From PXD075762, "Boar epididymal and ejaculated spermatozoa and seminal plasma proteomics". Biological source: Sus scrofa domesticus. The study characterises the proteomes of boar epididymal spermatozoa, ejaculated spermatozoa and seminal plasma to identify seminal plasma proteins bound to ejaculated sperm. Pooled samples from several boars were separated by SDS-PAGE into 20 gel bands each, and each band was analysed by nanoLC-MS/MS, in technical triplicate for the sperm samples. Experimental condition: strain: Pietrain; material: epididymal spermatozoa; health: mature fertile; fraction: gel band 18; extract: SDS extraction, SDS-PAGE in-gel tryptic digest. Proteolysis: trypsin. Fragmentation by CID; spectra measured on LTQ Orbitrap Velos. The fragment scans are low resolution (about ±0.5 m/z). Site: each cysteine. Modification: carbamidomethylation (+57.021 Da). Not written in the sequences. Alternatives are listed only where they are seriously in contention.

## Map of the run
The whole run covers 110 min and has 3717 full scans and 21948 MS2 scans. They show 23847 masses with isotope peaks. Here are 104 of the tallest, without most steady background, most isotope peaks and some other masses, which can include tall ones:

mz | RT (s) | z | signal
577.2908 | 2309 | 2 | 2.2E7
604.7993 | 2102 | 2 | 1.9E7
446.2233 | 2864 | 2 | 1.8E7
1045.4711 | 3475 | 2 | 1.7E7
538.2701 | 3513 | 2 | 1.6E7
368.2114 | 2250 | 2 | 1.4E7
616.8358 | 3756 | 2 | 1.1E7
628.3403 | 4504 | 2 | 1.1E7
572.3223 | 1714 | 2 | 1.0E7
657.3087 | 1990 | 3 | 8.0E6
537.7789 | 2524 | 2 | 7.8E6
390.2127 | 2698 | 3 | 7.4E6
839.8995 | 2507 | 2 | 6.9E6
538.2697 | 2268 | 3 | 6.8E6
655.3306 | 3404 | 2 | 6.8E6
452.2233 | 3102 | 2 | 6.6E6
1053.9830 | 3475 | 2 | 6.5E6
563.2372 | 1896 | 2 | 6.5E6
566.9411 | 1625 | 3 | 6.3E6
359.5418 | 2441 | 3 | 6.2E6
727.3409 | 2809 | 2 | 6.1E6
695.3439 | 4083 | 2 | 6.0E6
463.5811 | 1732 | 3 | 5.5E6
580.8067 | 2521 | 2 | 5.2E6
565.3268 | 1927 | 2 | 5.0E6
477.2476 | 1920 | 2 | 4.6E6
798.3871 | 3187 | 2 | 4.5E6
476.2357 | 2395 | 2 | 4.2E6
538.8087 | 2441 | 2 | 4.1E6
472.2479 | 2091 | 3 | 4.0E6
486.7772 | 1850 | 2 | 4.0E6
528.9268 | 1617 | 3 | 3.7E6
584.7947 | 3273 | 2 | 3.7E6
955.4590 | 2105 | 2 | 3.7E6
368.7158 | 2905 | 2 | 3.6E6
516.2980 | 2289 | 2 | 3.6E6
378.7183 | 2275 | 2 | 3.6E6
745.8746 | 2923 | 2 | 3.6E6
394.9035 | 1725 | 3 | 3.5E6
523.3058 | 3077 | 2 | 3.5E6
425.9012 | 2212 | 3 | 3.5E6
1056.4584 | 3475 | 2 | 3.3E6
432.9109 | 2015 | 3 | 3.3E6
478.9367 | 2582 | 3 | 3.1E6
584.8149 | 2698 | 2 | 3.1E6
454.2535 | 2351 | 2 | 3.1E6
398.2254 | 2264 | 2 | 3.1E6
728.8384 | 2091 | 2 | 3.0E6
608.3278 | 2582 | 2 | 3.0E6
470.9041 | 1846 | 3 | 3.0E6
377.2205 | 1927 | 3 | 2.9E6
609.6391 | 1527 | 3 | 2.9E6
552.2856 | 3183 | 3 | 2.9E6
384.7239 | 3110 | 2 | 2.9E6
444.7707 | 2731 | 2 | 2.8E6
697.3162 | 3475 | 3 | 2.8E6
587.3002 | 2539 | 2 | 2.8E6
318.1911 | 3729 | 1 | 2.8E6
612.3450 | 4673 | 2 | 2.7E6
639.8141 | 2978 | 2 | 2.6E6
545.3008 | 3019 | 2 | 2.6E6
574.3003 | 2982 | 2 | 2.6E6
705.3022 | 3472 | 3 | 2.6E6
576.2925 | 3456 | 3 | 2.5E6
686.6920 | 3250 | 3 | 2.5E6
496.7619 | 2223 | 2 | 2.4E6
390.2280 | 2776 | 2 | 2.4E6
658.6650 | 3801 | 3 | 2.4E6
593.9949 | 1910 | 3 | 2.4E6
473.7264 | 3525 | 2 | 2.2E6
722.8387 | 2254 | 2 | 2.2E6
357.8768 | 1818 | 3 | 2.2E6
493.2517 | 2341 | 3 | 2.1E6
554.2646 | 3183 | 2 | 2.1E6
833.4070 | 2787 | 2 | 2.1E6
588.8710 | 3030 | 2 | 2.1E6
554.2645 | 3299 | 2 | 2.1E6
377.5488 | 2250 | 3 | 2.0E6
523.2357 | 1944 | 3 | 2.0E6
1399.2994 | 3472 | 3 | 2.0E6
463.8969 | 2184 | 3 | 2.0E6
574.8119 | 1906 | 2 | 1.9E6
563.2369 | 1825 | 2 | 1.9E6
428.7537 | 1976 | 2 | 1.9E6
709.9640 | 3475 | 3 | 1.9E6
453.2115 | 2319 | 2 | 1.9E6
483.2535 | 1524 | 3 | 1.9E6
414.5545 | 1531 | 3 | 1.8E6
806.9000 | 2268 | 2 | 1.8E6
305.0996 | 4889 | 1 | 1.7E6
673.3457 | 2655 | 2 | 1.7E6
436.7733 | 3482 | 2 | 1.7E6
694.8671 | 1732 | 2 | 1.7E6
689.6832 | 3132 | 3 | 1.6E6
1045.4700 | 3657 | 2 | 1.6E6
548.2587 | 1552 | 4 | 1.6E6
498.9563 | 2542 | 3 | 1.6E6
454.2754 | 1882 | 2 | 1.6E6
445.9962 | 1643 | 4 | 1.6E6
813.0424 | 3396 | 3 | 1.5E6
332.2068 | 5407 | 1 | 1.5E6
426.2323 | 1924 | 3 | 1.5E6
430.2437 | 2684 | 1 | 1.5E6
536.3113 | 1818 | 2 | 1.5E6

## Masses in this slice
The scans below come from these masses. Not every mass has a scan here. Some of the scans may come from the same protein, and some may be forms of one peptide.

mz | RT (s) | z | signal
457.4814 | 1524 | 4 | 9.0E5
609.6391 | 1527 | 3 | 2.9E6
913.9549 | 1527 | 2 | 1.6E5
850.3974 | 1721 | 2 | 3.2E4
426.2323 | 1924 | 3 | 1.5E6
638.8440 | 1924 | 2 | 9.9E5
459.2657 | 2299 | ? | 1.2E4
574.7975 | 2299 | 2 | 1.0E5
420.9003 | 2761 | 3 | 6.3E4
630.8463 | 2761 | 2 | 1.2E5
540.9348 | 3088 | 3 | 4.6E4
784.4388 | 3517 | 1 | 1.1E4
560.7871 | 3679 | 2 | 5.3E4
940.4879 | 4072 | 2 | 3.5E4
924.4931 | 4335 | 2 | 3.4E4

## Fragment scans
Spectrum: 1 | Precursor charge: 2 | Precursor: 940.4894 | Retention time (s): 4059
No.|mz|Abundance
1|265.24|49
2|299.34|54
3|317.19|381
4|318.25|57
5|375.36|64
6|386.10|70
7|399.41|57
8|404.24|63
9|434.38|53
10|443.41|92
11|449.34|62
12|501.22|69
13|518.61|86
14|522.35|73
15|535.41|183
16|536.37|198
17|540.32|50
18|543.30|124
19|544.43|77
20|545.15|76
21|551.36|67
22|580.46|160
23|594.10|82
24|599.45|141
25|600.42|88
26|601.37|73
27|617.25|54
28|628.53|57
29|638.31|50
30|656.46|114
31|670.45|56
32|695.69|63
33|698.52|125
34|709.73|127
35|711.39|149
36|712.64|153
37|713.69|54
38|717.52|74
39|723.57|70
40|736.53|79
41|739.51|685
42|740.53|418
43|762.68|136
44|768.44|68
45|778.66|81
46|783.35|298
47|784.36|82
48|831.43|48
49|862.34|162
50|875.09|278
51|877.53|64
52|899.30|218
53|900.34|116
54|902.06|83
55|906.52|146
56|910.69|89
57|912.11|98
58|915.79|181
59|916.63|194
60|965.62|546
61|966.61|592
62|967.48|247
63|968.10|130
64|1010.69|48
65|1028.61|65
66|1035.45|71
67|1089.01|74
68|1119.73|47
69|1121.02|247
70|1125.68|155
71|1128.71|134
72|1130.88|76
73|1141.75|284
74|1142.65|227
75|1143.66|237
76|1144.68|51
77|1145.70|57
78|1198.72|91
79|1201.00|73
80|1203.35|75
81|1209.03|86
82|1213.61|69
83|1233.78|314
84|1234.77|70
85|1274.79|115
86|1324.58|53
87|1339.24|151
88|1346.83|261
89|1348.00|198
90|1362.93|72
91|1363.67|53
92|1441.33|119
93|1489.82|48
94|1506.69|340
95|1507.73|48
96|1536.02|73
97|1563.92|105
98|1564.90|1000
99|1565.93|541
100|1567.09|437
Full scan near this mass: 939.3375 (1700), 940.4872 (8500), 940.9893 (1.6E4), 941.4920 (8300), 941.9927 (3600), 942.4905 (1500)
Candidate peptides: {"FARPAPVPEPGLLW(diox)PSN": "high"}
Fragment assignments:
317.19  y3 +PSN
535.41  y4 +W(diox)
915.79  y8
1141.75  y10 +PE
375.36  b3 +FAR
543.30  b5 +PA
739.51  b7 +PV
965.62  b9 +PE
1119.73  b11 +PG
1563.92  b14 +LLW(diox)
299.34  y3-H2O
1536.02  a14
740.53  b7 isotope
1142.65  y10 isotope

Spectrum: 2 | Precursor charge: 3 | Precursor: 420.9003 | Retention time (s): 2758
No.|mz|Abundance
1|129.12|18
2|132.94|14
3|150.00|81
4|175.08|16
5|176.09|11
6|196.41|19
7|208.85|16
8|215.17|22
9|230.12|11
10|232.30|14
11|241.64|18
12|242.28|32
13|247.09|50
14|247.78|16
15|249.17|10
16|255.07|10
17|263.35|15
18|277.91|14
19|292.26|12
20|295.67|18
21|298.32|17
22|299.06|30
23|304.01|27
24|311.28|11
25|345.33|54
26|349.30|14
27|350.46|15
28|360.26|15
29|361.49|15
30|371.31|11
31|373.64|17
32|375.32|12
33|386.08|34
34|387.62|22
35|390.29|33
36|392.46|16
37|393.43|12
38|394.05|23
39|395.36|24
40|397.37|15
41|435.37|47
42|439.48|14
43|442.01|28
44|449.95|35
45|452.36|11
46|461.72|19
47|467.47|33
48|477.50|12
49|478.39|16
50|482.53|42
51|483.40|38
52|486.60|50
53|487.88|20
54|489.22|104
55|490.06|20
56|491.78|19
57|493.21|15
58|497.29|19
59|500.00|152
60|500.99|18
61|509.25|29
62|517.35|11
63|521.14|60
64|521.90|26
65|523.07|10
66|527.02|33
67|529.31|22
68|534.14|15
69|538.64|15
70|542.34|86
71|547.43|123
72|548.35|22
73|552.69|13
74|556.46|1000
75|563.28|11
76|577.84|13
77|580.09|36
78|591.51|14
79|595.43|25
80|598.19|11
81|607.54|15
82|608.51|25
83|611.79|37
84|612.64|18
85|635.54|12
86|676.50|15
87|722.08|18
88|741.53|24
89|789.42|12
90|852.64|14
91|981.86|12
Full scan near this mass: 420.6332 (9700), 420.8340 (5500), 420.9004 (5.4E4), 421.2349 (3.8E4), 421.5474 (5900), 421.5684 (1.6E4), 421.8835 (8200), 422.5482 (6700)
Candidate peptides: {"KLEEKIQELM": "very high"}
Fragment assignments:
150.00  y1 +M
242.28  b2 +KL
741.53  b6
435.37  b7^2+ +Q
500.00  b8^2+ +E
556.46  b9^2+ +L
547.43  b9-H2O^2+

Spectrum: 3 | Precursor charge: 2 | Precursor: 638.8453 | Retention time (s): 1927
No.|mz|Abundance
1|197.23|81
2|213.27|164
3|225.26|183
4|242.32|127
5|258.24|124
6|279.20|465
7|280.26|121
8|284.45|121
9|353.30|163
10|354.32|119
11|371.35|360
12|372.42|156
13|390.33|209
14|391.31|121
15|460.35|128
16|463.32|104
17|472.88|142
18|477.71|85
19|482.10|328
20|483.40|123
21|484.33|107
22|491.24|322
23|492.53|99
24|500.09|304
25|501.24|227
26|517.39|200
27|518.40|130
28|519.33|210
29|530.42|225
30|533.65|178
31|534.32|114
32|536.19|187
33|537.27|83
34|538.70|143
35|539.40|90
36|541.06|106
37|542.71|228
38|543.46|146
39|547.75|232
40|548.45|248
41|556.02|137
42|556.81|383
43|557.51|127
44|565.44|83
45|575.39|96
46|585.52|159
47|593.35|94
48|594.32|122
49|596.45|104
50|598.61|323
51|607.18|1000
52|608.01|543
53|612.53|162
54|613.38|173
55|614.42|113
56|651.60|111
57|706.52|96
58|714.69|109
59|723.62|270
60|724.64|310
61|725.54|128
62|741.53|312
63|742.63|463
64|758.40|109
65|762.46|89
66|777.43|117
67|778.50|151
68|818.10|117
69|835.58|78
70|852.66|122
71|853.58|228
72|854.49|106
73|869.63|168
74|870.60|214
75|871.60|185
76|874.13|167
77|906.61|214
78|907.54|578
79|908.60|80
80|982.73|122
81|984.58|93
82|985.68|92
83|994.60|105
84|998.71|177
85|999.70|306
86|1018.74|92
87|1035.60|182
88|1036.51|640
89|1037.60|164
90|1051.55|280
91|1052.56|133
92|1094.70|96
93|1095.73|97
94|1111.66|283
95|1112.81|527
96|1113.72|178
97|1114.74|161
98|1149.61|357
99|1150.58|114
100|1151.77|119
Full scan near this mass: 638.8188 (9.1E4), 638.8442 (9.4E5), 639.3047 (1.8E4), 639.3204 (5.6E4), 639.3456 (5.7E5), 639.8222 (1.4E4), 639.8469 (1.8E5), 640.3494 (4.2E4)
Candidate peptides: {"KLEEKIQELM(ox)": "very high"}
Fragment assignments:
279.20  y2 +LM(ox)
536.19  y4 +QE
777.43  y6 +KI
906.61  y7 +E
1035.60  y8 +E
242.32  b2 +KL
371.35  b3 +E
741.53  b6 +EKI
869.63  b7 +Q
1111.66  b9 +EL
225.26  b2-NH3
353.30  b3-H2O
1094.70  b9-NH3
537.27  y4 isotope

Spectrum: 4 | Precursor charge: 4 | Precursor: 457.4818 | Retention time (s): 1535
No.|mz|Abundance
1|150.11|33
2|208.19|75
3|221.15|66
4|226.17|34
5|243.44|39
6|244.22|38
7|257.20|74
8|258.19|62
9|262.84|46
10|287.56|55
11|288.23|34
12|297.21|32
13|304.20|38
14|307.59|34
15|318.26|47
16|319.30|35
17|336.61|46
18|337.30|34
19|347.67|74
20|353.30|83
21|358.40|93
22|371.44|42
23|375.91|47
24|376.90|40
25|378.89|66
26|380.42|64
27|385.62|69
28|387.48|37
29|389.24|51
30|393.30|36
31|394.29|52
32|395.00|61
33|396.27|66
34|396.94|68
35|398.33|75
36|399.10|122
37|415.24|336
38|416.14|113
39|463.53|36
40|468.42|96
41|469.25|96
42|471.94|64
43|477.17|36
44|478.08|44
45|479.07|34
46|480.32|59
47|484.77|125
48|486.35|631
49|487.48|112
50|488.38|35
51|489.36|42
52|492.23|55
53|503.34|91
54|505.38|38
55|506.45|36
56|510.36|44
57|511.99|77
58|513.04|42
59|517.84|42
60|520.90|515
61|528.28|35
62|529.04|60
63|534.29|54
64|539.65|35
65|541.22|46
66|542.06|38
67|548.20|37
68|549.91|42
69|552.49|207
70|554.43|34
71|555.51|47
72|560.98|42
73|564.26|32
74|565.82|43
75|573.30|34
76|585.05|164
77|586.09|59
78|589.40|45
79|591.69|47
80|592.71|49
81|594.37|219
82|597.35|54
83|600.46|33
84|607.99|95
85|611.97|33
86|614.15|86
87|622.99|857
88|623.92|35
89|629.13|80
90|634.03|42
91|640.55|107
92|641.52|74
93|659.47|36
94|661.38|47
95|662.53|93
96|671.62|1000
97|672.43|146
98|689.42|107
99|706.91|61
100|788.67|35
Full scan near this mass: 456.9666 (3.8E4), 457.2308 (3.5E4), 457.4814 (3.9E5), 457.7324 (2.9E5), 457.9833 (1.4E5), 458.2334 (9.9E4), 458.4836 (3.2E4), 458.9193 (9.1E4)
Candidate peptides: {"KTGQAPGFSYTDANKNK": "very high"}
Fragment assignments:
389.24  y3 +KNK
503.34  y4 +N
689.42  y6 +DA
520.90  y9^2+ +SYT
594.37  y10^2+ +F
622.99  y11^2+ +G
671.62  y12^2+ +P
415.24  b4
486.35  b5 +A
469.25  b5-NH3
468.42  y8-H2O^2+ or b5-H2O
416.14  b4 isotope
487.48  b5 isotope

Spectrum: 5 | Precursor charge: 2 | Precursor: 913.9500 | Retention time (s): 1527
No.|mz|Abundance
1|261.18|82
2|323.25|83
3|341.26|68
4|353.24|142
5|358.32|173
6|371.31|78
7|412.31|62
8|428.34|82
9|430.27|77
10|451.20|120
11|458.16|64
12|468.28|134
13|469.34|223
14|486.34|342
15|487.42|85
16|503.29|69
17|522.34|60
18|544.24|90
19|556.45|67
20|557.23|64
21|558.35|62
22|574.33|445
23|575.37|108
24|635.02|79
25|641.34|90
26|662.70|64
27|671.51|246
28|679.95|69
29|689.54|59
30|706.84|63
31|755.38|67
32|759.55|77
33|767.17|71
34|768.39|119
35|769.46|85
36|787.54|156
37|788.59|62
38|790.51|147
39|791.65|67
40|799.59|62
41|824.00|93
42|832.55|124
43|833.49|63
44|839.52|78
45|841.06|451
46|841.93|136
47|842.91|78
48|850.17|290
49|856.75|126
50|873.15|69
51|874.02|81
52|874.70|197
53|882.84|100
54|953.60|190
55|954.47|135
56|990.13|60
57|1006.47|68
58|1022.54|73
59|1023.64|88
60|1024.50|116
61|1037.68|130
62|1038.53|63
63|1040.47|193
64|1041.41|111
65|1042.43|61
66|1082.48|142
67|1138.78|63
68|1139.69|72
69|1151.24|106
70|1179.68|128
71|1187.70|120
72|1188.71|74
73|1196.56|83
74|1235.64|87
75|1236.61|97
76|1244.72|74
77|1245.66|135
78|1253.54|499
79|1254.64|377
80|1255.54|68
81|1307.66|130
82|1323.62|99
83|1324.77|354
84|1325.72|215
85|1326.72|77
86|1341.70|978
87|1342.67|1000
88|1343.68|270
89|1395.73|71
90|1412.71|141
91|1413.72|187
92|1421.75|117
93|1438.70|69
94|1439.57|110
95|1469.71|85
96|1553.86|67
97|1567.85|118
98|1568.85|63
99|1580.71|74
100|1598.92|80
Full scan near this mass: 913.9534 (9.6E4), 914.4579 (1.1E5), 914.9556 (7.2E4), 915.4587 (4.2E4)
Same neutral mass as scan 4, at another charge and at about the same time. Shared peaks include that scan's b5, y4 and y6.
Candidate peptides: {"KTGQAPGFSYTDANKNK": "high"}
Fragment assignments:
261.18  y2 +NK
503.29  y4 +NK
574.33  y5 +A
689.54  y6 +D
790.51  y7 +T
953.60  y8 +Y
1040.47  y9 +S
1187.70  y10 +F
1244.72  y11 +G
1341.70  y12 +P
1412.71  y13 +A
706.84  y13^2+
799.59  y15^2+ +GQ
850.17  y16^2+ +T
486.34  b5
787.54  b8 +PGF
874.70  b9 +S
1037.68  b10 +Y
1138.78  b11 +T
1253.54  b12 +D
1324.77  b13 +A
1438.70  b14 +N
371.31  y3-H2O
556.45  y5-H2O
1022.54  y9-H2O
1323.62  y12-H2O
1395.73  y13-NH3
1580.71  y15-NH3
468.28  b5-H2O
469.34  b5-NH3
1235.64  b12-H2O
1236.61  b12-NH3
1307.66  b13-NH3
1421.75  b14-NH3
759.55  a8
671.51  y12^2+ or y6-H2O
841.06  b16^2+ or y16-H2O^2+
487.42  b5 isotope
575.37  y5 isotope
788.59  b8 isotope
791.65  y7 isotope
954.47  y8 isotope
1038.53  b10 isotope
1041.41  y9 isotope
1188.71  y10 isotope
1254.64  b12 isotope
1325.72  b13 isotope
1342.67  y12 isotope

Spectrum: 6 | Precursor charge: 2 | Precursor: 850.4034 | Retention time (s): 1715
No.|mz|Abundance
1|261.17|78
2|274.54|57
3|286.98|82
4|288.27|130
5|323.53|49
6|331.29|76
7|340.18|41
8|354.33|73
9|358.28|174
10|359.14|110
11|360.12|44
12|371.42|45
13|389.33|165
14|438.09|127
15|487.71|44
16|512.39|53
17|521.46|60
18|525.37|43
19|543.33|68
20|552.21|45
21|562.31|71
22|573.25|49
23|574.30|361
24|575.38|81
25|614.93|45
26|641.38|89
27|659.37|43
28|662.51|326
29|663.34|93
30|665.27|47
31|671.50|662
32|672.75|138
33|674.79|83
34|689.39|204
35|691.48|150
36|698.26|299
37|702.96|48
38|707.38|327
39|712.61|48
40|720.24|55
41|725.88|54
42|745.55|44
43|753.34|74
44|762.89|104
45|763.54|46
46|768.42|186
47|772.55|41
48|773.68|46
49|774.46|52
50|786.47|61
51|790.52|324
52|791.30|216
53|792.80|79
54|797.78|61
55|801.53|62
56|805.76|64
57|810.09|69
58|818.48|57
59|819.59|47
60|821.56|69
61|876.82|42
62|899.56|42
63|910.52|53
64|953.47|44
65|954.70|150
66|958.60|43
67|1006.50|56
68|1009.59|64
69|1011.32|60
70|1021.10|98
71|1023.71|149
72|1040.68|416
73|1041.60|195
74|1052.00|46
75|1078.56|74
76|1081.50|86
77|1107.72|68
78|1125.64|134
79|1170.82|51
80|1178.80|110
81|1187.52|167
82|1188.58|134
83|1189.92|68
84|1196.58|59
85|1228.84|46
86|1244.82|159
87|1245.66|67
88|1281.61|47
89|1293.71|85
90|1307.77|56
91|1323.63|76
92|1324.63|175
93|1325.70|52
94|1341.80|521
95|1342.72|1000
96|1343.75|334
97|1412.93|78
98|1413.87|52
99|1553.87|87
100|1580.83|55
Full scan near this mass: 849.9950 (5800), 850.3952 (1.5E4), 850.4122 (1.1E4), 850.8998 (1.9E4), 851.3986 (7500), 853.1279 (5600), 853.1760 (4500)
Candidate peptides: {"TGQAPGFSYTDANKNK with an M+1 precursor": "low", "TGQAPGFSYTDAN(deam)KNK": "low"}
Fragment assignments (top candidate):
261.17  y2 +NK
389.33  y3 +K
574.30  y5 +AN
689.39  y6 +D
790.52  y7 +T
953.47  y8 +Y
1040.68  y9 +S
1187.52  y10 +F
1244.82  y11 +G
1341.80  y12 +P
671.50  y12^2+
1412.93  y13 +A
286.98  b3 +TGQ
358.28  b4 +A
512.39  b6 +PG
659.37  b7 +F
1125.64  b11
1196.58  b12 +A
371.42  y3-H2O
772.55  y7-H2O
1023.71  y9-NH3
1324.63  y12-NH3
662.51  y12-H2O^2+
1580.83  y15-NH3
340.18  b4-H2O
641.38  b7-H2O
1107.72  b11-H2O
1178.80  b12-H2O
1293.71  b13-NH3
575.38  y5 isotope
1041.60  y9 isotope
1188.58  y10 isotope
1245.66  y11 isotope
1325.70  y12-NH3 isotope
1413.87  y13 isotope

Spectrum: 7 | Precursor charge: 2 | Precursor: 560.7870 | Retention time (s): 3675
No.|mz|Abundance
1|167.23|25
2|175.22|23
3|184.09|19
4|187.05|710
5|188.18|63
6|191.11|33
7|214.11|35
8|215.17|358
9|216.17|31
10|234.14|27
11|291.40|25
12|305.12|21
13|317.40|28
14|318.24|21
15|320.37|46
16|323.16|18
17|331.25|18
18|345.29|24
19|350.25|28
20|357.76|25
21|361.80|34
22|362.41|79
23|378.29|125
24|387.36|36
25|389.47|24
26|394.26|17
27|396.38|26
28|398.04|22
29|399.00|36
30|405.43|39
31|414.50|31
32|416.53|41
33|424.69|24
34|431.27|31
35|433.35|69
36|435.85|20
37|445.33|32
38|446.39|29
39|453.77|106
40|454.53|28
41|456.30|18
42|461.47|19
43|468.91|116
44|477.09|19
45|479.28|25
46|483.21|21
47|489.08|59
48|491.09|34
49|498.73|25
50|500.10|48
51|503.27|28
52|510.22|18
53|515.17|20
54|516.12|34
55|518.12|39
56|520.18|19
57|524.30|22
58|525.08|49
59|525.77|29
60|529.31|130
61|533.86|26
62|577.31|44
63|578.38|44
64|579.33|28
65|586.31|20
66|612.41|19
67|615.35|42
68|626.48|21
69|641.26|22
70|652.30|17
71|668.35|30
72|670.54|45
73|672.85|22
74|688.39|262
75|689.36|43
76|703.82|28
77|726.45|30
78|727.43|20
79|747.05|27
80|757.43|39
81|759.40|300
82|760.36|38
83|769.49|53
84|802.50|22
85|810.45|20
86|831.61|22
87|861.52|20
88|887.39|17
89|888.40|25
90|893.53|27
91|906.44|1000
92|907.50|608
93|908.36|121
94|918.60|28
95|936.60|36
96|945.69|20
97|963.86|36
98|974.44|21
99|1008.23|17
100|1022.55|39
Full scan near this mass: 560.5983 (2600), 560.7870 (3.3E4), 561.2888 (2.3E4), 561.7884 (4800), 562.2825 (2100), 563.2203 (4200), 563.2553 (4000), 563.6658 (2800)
Candidate peptides: {"TIFAYFSGSK": "very high"}
Fragment assignments:
234.14  y2 +SK
378.29  y4 +SG
688.39  y6 +YF
759.40  y7 +A
906.44  y8 +F
453.77  y8^2+
215.17  b2 +TI
433.35  b4 +FA
974.44  b9
578.38  b5-H2O
187.05  a2
689.36  y6 isotope
760.36  y7 isotope
907.50  y8 isotope

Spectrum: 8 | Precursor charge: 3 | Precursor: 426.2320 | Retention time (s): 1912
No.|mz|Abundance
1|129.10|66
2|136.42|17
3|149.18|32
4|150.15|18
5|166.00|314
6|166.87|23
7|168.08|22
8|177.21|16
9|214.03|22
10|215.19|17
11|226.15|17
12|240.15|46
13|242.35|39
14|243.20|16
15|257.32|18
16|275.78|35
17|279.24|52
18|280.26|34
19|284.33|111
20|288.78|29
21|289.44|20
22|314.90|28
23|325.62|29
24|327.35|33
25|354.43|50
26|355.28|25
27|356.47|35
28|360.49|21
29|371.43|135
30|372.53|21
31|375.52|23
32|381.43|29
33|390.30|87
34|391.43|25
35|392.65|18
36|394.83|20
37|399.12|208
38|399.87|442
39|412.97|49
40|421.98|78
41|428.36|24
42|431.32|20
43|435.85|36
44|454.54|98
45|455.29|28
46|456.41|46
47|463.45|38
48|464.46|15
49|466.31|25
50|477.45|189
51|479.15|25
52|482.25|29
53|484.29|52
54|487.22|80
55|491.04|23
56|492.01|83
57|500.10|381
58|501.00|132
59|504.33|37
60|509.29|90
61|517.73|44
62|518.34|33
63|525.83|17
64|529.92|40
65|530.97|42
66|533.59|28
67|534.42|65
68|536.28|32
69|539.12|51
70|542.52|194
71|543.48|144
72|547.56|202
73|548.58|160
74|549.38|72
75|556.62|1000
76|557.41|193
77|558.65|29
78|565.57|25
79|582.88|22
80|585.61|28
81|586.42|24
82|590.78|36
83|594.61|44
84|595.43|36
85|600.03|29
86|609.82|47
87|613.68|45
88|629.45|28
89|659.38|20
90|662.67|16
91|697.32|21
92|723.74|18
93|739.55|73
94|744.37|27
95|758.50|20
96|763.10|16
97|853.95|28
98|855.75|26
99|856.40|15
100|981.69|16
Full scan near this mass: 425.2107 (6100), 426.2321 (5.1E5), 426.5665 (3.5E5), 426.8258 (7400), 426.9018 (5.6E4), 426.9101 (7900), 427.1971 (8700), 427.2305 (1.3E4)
Candidate peptides: {"KLEEKIQELM(ox)": "very high"}
Fragment assignments:
166.00  y1 +M(ox)
279.24  y2 +L
536.28  y4 +QE
556.62  b9^2+
390.30  y3-H2O
509.29  y8-H2O^2+
547.56  b9-H2O^2+
500.10  b8^2+ or b4
391.43  y3-H2O isotope

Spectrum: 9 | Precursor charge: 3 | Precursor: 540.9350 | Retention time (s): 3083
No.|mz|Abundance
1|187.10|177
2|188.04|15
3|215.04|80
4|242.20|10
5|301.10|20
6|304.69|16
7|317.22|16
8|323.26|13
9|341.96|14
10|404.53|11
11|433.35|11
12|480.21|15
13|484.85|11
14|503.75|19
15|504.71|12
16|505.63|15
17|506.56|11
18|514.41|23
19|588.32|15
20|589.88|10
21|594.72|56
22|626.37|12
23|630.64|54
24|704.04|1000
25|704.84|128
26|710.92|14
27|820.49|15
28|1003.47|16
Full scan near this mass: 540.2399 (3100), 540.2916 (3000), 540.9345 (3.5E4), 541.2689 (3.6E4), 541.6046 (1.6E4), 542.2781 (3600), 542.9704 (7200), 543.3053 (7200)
Candidate peptides: {"TIFAYFSGSKDAEGK": "high"}
Fragment assignments:
594.72  y11^2+
630.64  y12^2+ +A
704.04  y13^2+ +F
215.04  b2 +TI
187.10  a2 or y2-NH3

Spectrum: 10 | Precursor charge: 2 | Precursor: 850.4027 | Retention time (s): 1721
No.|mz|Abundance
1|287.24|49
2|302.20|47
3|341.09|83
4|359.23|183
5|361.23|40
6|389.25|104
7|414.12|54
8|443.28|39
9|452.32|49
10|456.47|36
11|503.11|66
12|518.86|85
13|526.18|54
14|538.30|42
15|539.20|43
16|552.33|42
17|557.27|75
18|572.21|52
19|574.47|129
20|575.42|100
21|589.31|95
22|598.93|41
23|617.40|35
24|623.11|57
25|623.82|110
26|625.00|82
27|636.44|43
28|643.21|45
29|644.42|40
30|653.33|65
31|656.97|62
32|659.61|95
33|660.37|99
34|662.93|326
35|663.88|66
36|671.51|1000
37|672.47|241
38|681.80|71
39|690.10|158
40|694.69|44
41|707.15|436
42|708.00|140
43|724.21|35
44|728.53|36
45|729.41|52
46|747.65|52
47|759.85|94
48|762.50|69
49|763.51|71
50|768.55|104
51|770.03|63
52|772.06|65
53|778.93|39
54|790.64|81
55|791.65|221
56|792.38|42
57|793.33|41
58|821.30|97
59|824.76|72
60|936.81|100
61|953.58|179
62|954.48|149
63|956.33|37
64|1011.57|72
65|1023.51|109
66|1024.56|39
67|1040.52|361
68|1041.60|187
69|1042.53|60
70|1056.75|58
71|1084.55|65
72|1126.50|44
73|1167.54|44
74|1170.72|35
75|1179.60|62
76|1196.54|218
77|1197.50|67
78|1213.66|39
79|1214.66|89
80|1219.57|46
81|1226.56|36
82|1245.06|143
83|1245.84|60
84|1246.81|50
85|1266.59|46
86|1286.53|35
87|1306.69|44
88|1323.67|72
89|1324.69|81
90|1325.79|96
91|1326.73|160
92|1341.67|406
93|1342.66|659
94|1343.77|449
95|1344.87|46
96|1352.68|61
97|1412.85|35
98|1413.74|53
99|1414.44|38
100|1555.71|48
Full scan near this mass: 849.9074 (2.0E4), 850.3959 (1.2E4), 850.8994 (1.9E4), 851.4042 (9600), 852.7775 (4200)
Compared with scan 5, this peptide measures about 127.09 Da lighter. The peaks in common include scan 5's y5, y8, y9, y12, y13 and y13^2+. Shifted by that mass: that scan's b5 to 359.23 (b4 here), b8 to 660.37 (b7 here), b11 to 1011.57 (b10 here), b12 to 1126.50 (b11 here).
Candidate peptides: {"TGQ(deam)APGFSYTDANKNK": "moderate"}
Fragment assignments:
389.25  y3 +KNK
574.47  y5 +AN
953.58  y8 +YTD
1040.52  y9 +S
1341.67  y12 +PGF
671.51  y12^2+
1412.85  y13 +A
707.15  y13^2+
359.23  b4
660.37  b7 +PGF
1011.57  b10 +SYT
1126.50  b11 +D
557.27  y5-NH3
1023.51  y9-NH3
1226.56  y11-H2O
1323.67  y12-H2O
1324.69  y12-NH3
341.09  b4-H2O
729.41  b8-H2O
1179.60  b12-H2O
1024.56  y9-NH3 isotope
1041.60  y9 isotope

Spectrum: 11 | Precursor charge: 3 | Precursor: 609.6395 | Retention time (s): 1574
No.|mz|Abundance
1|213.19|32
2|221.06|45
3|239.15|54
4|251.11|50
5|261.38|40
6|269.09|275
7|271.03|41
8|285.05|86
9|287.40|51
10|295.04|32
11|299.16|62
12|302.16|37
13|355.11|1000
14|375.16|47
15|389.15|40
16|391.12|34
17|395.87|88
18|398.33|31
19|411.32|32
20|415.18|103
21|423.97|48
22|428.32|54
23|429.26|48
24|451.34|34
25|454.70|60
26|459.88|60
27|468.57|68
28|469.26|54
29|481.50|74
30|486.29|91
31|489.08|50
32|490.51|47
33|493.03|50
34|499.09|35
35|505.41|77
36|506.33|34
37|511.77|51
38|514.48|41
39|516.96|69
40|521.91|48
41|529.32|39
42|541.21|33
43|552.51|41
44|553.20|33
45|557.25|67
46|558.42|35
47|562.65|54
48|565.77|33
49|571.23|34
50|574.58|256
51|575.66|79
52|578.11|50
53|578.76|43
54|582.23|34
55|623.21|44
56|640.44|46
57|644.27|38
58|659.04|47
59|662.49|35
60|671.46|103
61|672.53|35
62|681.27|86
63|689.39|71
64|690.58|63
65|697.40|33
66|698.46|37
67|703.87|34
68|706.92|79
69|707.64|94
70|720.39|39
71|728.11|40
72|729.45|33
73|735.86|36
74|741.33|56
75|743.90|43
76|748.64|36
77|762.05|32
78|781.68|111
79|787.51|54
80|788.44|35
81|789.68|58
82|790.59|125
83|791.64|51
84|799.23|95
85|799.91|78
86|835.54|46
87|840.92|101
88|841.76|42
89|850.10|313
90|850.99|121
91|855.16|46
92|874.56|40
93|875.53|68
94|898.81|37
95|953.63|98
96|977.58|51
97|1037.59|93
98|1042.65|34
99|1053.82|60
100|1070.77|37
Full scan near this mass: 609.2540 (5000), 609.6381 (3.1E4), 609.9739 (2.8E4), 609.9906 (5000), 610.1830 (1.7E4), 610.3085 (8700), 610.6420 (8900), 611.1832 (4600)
Same neutral mass as scan 4, at another charge. The peaks in common include scan 4's b4, b5 and y6.
Candidate peptides: {"KTGQAPGFSYTDANKNK": "very high"}
Fragment assignments:
261.38  y2 +NK
574.58  y5 +ANK
689.39  y6 +D
790.59  y7 +T
395.87  y7^2+
953.63  y8 +Y
799.23  y15^2+
850.10  y16^2+ +T
415.18  b4
486.29  b5 +A
640.44  b7 +PG
787.51  b8 +F
874.56  b9 +S
1037.59  b10 +Y
269.09  b3-H2O
671.46  y12^2+ or y6-H2O
840.92  b16^2+ or y16-H2O^2+
575.66  y5 isotope
788.44  b8 isotope
791.64  y7 isotope

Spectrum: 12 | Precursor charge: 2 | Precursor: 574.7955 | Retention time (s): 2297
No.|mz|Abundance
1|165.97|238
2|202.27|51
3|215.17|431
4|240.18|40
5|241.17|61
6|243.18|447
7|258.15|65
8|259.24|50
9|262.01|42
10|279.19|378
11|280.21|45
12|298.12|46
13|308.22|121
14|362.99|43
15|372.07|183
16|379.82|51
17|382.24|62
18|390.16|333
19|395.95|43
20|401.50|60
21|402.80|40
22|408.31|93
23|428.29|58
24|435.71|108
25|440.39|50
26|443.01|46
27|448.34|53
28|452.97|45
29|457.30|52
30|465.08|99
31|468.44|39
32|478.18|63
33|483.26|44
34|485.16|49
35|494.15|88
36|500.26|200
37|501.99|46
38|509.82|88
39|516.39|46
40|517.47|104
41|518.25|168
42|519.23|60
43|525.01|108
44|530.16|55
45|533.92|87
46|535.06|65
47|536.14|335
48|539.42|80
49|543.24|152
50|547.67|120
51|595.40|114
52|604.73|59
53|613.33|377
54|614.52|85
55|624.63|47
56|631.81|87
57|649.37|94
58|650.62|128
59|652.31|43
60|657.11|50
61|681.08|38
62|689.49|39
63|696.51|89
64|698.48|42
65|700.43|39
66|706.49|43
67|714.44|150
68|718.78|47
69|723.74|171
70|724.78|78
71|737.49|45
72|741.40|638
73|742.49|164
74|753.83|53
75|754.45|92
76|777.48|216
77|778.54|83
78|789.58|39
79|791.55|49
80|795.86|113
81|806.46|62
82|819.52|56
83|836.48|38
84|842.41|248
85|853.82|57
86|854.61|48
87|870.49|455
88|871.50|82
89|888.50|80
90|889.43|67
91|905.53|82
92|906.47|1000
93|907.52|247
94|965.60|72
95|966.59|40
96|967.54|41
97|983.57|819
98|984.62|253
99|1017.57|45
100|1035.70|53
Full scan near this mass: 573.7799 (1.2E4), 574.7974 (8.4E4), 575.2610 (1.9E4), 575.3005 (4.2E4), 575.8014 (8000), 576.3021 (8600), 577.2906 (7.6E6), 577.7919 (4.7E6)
Relative to scan 8, the neutral mass is about 128.10 Da lighter. Recurring here: scan 8's y1, y2 and y4.
Candidate peptides: {"LEEKIQELM(ox)": "very high"}
Fragment assignments:
165.97  y1 +M(ox)
279.19  y2 +L
408.31  y3 +E
536.14  y4 +Q
649.37  y5 +I
777.48  y6 +K
906.47  y7 +E
243.18  b2 +LE
372.07  b3 +E
500.26  b4 +K
613.33  b5 +I
741.40  b6 +Q
870.49  b7 +E
435.71  b7^2+
983.57  b8 +L
390.16  y3-H2O
888.50  y7-H2O
1017.57  y8-H2O
483.26  b4-NH3
595.40  b5-H2O
965.60  b8-H2O
215.17  a2
518.25  y4-H2O or y8^2+
614.52  b5 isotope
742.49  b6 isotope
778.54  y6 isotope
871.50  b7 isotope
907.52  y7 isotope
984.62  b8 isotope

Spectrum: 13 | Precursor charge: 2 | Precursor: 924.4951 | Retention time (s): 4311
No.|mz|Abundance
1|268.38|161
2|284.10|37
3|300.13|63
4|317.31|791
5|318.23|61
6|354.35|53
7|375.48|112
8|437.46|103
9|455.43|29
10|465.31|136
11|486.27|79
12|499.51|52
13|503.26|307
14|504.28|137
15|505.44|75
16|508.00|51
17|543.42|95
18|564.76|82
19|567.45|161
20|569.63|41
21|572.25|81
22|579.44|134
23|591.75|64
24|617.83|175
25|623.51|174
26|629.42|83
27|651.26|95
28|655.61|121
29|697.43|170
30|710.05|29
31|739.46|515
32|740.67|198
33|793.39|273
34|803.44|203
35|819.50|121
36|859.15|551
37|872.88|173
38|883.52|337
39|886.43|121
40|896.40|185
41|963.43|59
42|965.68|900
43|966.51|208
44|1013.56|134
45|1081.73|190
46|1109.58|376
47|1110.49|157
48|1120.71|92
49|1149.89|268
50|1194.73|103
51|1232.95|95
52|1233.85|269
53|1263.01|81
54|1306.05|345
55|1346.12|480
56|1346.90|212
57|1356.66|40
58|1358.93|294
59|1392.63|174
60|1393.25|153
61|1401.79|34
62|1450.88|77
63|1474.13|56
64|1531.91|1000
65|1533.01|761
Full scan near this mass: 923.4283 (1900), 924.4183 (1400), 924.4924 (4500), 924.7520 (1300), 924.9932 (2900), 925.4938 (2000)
Against scan 1, this peptide measures about 31.99 Da lighter. Shared peaks include scan 1's b5, b7, b9 and y3. Moved by the same mass: scan 1's b14 to 1531.91, y4 to 503.26, y8 to 883.52, y10 to 1109.58.
Candidate peptides: {"FARPAPVPEPGLLWPSN": "high"}
Fragment assignments:
317.31  y3 +PSN
503.26  y4 +W
883.52  y8
1109.58  y10 +PE
543.42  b5
739.46  b7 +PV
965.68  b9 +PE
1531.91  b14
300.13  y3-NH3
486.27  y4-NH3
455.43  b4-NH3
623.51  b6-NH3
819.50  b8-NH3
504.28  y4 isotope
966.51  b9 isotope
1110.49  y10 isotope
1533.01  b14 isotope

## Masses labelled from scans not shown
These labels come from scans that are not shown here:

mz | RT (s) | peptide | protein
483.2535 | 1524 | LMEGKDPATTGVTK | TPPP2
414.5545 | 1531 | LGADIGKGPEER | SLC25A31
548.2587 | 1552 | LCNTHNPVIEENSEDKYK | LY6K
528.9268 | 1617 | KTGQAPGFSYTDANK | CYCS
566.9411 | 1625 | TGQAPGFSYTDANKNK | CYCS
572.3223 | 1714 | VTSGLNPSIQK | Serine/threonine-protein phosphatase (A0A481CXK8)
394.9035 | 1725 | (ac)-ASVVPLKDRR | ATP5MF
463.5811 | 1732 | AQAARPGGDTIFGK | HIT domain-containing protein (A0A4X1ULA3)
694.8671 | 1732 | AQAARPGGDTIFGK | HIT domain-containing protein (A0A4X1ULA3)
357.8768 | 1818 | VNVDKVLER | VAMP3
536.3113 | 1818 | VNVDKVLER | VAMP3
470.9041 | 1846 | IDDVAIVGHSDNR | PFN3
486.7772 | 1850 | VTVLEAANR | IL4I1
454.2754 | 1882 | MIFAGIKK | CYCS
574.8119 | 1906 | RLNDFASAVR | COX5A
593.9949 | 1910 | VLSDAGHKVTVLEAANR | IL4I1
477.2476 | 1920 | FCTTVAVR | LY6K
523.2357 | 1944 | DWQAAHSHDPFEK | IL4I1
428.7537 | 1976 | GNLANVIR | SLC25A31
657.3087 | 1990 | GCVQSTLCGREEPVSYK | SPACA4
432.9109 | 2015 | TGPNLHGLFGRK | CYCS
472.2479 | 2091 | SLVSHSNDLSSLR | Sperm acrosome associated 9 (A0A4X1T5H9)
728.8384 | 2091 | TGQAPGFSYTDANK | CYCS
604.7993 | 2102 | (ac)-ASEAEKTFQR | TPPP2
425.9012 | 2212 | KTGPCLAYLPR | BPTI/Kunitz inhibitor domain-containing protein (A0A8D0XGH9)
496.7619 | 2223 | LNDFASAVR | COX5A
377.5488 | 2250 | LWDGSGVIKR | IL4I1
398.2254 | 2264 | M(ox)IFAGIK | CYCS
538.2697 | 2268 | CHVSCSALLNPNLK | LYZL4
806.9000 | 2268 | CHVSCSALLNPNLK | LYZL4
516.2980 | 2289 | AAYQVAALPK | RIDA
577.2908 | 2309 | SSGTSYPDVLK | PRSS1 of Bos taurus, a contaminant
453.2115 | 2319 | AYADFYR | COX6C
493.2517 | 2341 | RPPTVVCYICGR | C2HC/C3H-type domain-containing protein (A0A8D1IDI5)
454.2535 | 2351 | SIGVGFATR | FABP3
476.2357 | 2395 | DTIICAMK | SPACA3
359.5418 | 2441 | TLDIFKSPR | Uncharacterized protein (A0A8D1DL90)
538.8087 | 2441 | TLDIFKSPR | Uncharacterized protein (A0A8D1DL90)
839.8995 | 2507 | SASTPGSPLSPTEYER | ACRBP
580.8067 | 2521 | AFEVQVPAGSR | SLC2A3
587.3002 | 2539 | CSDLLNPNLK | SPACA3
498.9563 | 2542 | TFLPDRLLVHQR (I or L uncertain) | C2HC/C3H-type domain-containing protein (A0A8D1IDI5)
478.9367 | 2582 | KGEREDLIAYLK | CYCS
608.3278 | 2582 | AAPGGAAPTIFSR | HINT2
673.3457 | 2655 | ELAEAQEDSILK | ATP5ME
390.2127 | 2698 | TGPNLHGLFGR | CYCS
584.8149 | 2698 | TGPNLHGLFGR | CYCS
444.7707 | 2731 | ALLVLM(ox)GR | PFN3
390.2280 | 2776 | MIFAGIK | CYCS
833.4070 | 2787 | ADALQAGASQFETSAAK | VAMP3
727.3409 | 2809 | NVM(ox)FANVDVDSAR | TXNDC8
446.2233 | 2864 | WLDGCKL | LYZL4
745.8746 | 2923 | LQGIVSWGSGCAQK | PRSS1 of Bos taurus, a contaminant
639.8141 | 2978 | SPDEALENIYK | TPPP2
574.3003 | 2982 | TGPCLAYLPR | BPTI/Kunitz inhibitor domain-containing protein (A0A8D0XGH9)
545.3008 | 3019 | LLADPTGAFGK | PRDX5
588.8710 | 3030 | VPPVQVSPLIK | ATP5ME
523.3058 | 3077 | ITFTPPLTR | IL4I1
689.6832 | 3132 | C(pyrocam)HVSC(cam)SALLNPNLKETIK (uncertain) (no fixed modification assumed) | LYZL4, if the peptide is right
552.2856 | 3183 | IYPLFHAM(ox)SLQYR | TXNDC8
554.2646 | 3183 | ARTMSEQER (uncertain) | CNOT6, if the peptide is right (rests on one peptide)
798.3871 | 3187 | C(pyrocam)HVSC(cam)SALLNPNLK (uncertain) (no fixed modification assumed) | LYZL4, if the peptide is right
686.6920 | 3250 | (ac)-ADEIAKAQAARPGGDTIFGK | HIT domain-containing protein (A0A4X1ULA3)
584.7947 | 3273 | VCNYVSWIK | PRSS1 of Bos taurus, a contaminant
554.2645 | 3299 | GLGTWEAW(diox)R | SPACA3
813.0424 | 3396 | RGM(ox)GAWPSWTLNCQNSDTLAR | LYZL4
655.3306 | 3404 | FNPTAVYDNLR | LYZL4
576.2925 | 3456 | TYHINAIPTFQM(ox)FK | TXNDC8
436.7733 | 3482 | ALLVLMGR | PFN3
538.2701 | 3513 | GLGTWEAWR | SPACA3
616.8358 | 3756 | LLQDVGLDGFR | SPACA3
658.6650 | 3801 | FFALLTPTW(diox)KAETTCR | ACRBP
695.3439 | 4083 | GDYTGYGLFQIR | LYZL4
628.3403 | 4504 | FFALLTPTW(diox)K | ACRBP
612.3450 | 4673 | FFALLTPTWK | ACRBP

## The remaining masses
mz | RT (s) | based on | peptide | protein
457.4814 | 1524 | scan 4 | KTGQAPGFSYTDANKNK | CYCS
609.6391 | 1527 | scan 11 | KTGQAPGFSYTDANKNK | CYCS
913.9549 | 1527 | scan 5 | KTGQAPGFSYTDANKNK | CYCS
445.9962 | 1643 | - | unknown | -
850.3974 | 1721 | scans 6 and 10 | TGQ(deam)APGFSYTDANKNK (uncertain) | CYCS, if the peptide is right
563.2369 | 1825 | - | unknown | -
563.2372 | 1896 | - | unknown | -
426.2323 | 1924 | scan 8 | KLEEKIQELM(ox) | TXNDC8
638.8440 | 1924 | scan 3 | KLEEKIQELM(ox) | TXNDC8
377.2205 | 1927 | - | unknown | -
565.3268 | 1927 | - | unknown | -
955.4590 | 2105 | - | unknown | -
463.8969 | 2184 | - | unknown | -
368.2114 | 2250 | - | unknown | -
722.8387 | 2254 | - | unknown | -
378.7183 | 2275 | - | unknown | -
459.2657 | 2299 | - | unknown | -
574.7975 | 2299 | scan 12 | LEEKIQELM(ox) | TXNDC8
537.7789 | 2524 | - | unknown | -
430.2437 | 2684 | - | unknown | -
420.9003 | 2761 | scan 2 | KLEEKIQELM | TXNDC8
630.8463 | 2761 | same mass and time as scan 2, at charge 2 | KLEEKIQELM | TXNDC8
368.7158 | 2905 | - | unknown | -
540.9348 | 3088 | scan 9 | TIFAYFSGSKDAEGK | Thioredoxin domain-containing protein 17 (A0A8D1ET61)
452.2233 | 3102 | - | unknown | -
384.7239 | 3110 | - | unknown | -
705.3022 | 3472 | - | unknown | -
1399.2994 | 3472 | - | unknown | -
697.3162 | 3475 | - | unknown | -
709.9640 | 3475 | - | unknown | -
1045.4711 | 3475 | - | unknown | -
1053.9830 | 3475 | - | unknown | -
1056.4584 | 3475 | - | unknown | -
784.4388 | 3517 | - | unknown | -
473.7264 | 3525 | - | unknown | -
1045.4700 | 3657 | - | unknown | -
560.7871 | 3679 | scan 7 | TIFAYFSGSK | Thioredoxin domain-containing protein 17 (A0A8D1ET61)
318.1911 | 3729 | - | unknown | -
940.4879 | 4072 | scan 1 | FARPAPVPEPGLLW(diox)PSN | Coiled-coil domain containing 179 (A0A8D0V774)
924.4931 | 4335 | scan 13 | FARPAPVPEPGLLWPSN | Coiled-coil domain containing 179 (A0A8D0V774)
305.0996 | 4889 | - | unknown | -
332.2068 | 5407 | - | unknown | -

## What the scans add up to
- Scans 2, 3, 8 and 12: 2 peptides of Thioredoxin domain-containing protein 8 (TXNDC8, A0A8D0J108). These scans cover residues 118-127 of its 127 residues.
- Scans 4, 5, 6 and 11: 2 peptides of Cytochrome c (CYCS, P62895). These scans cover residues 40-56 of its 105 residues. Scan 10 may belong here too.
- Scans 7 and 9: 2 peptides of Thioredoxin domain-containing protein 17 (A0A8D1ET61). These scans cover residues 179-193 of its 276 residues.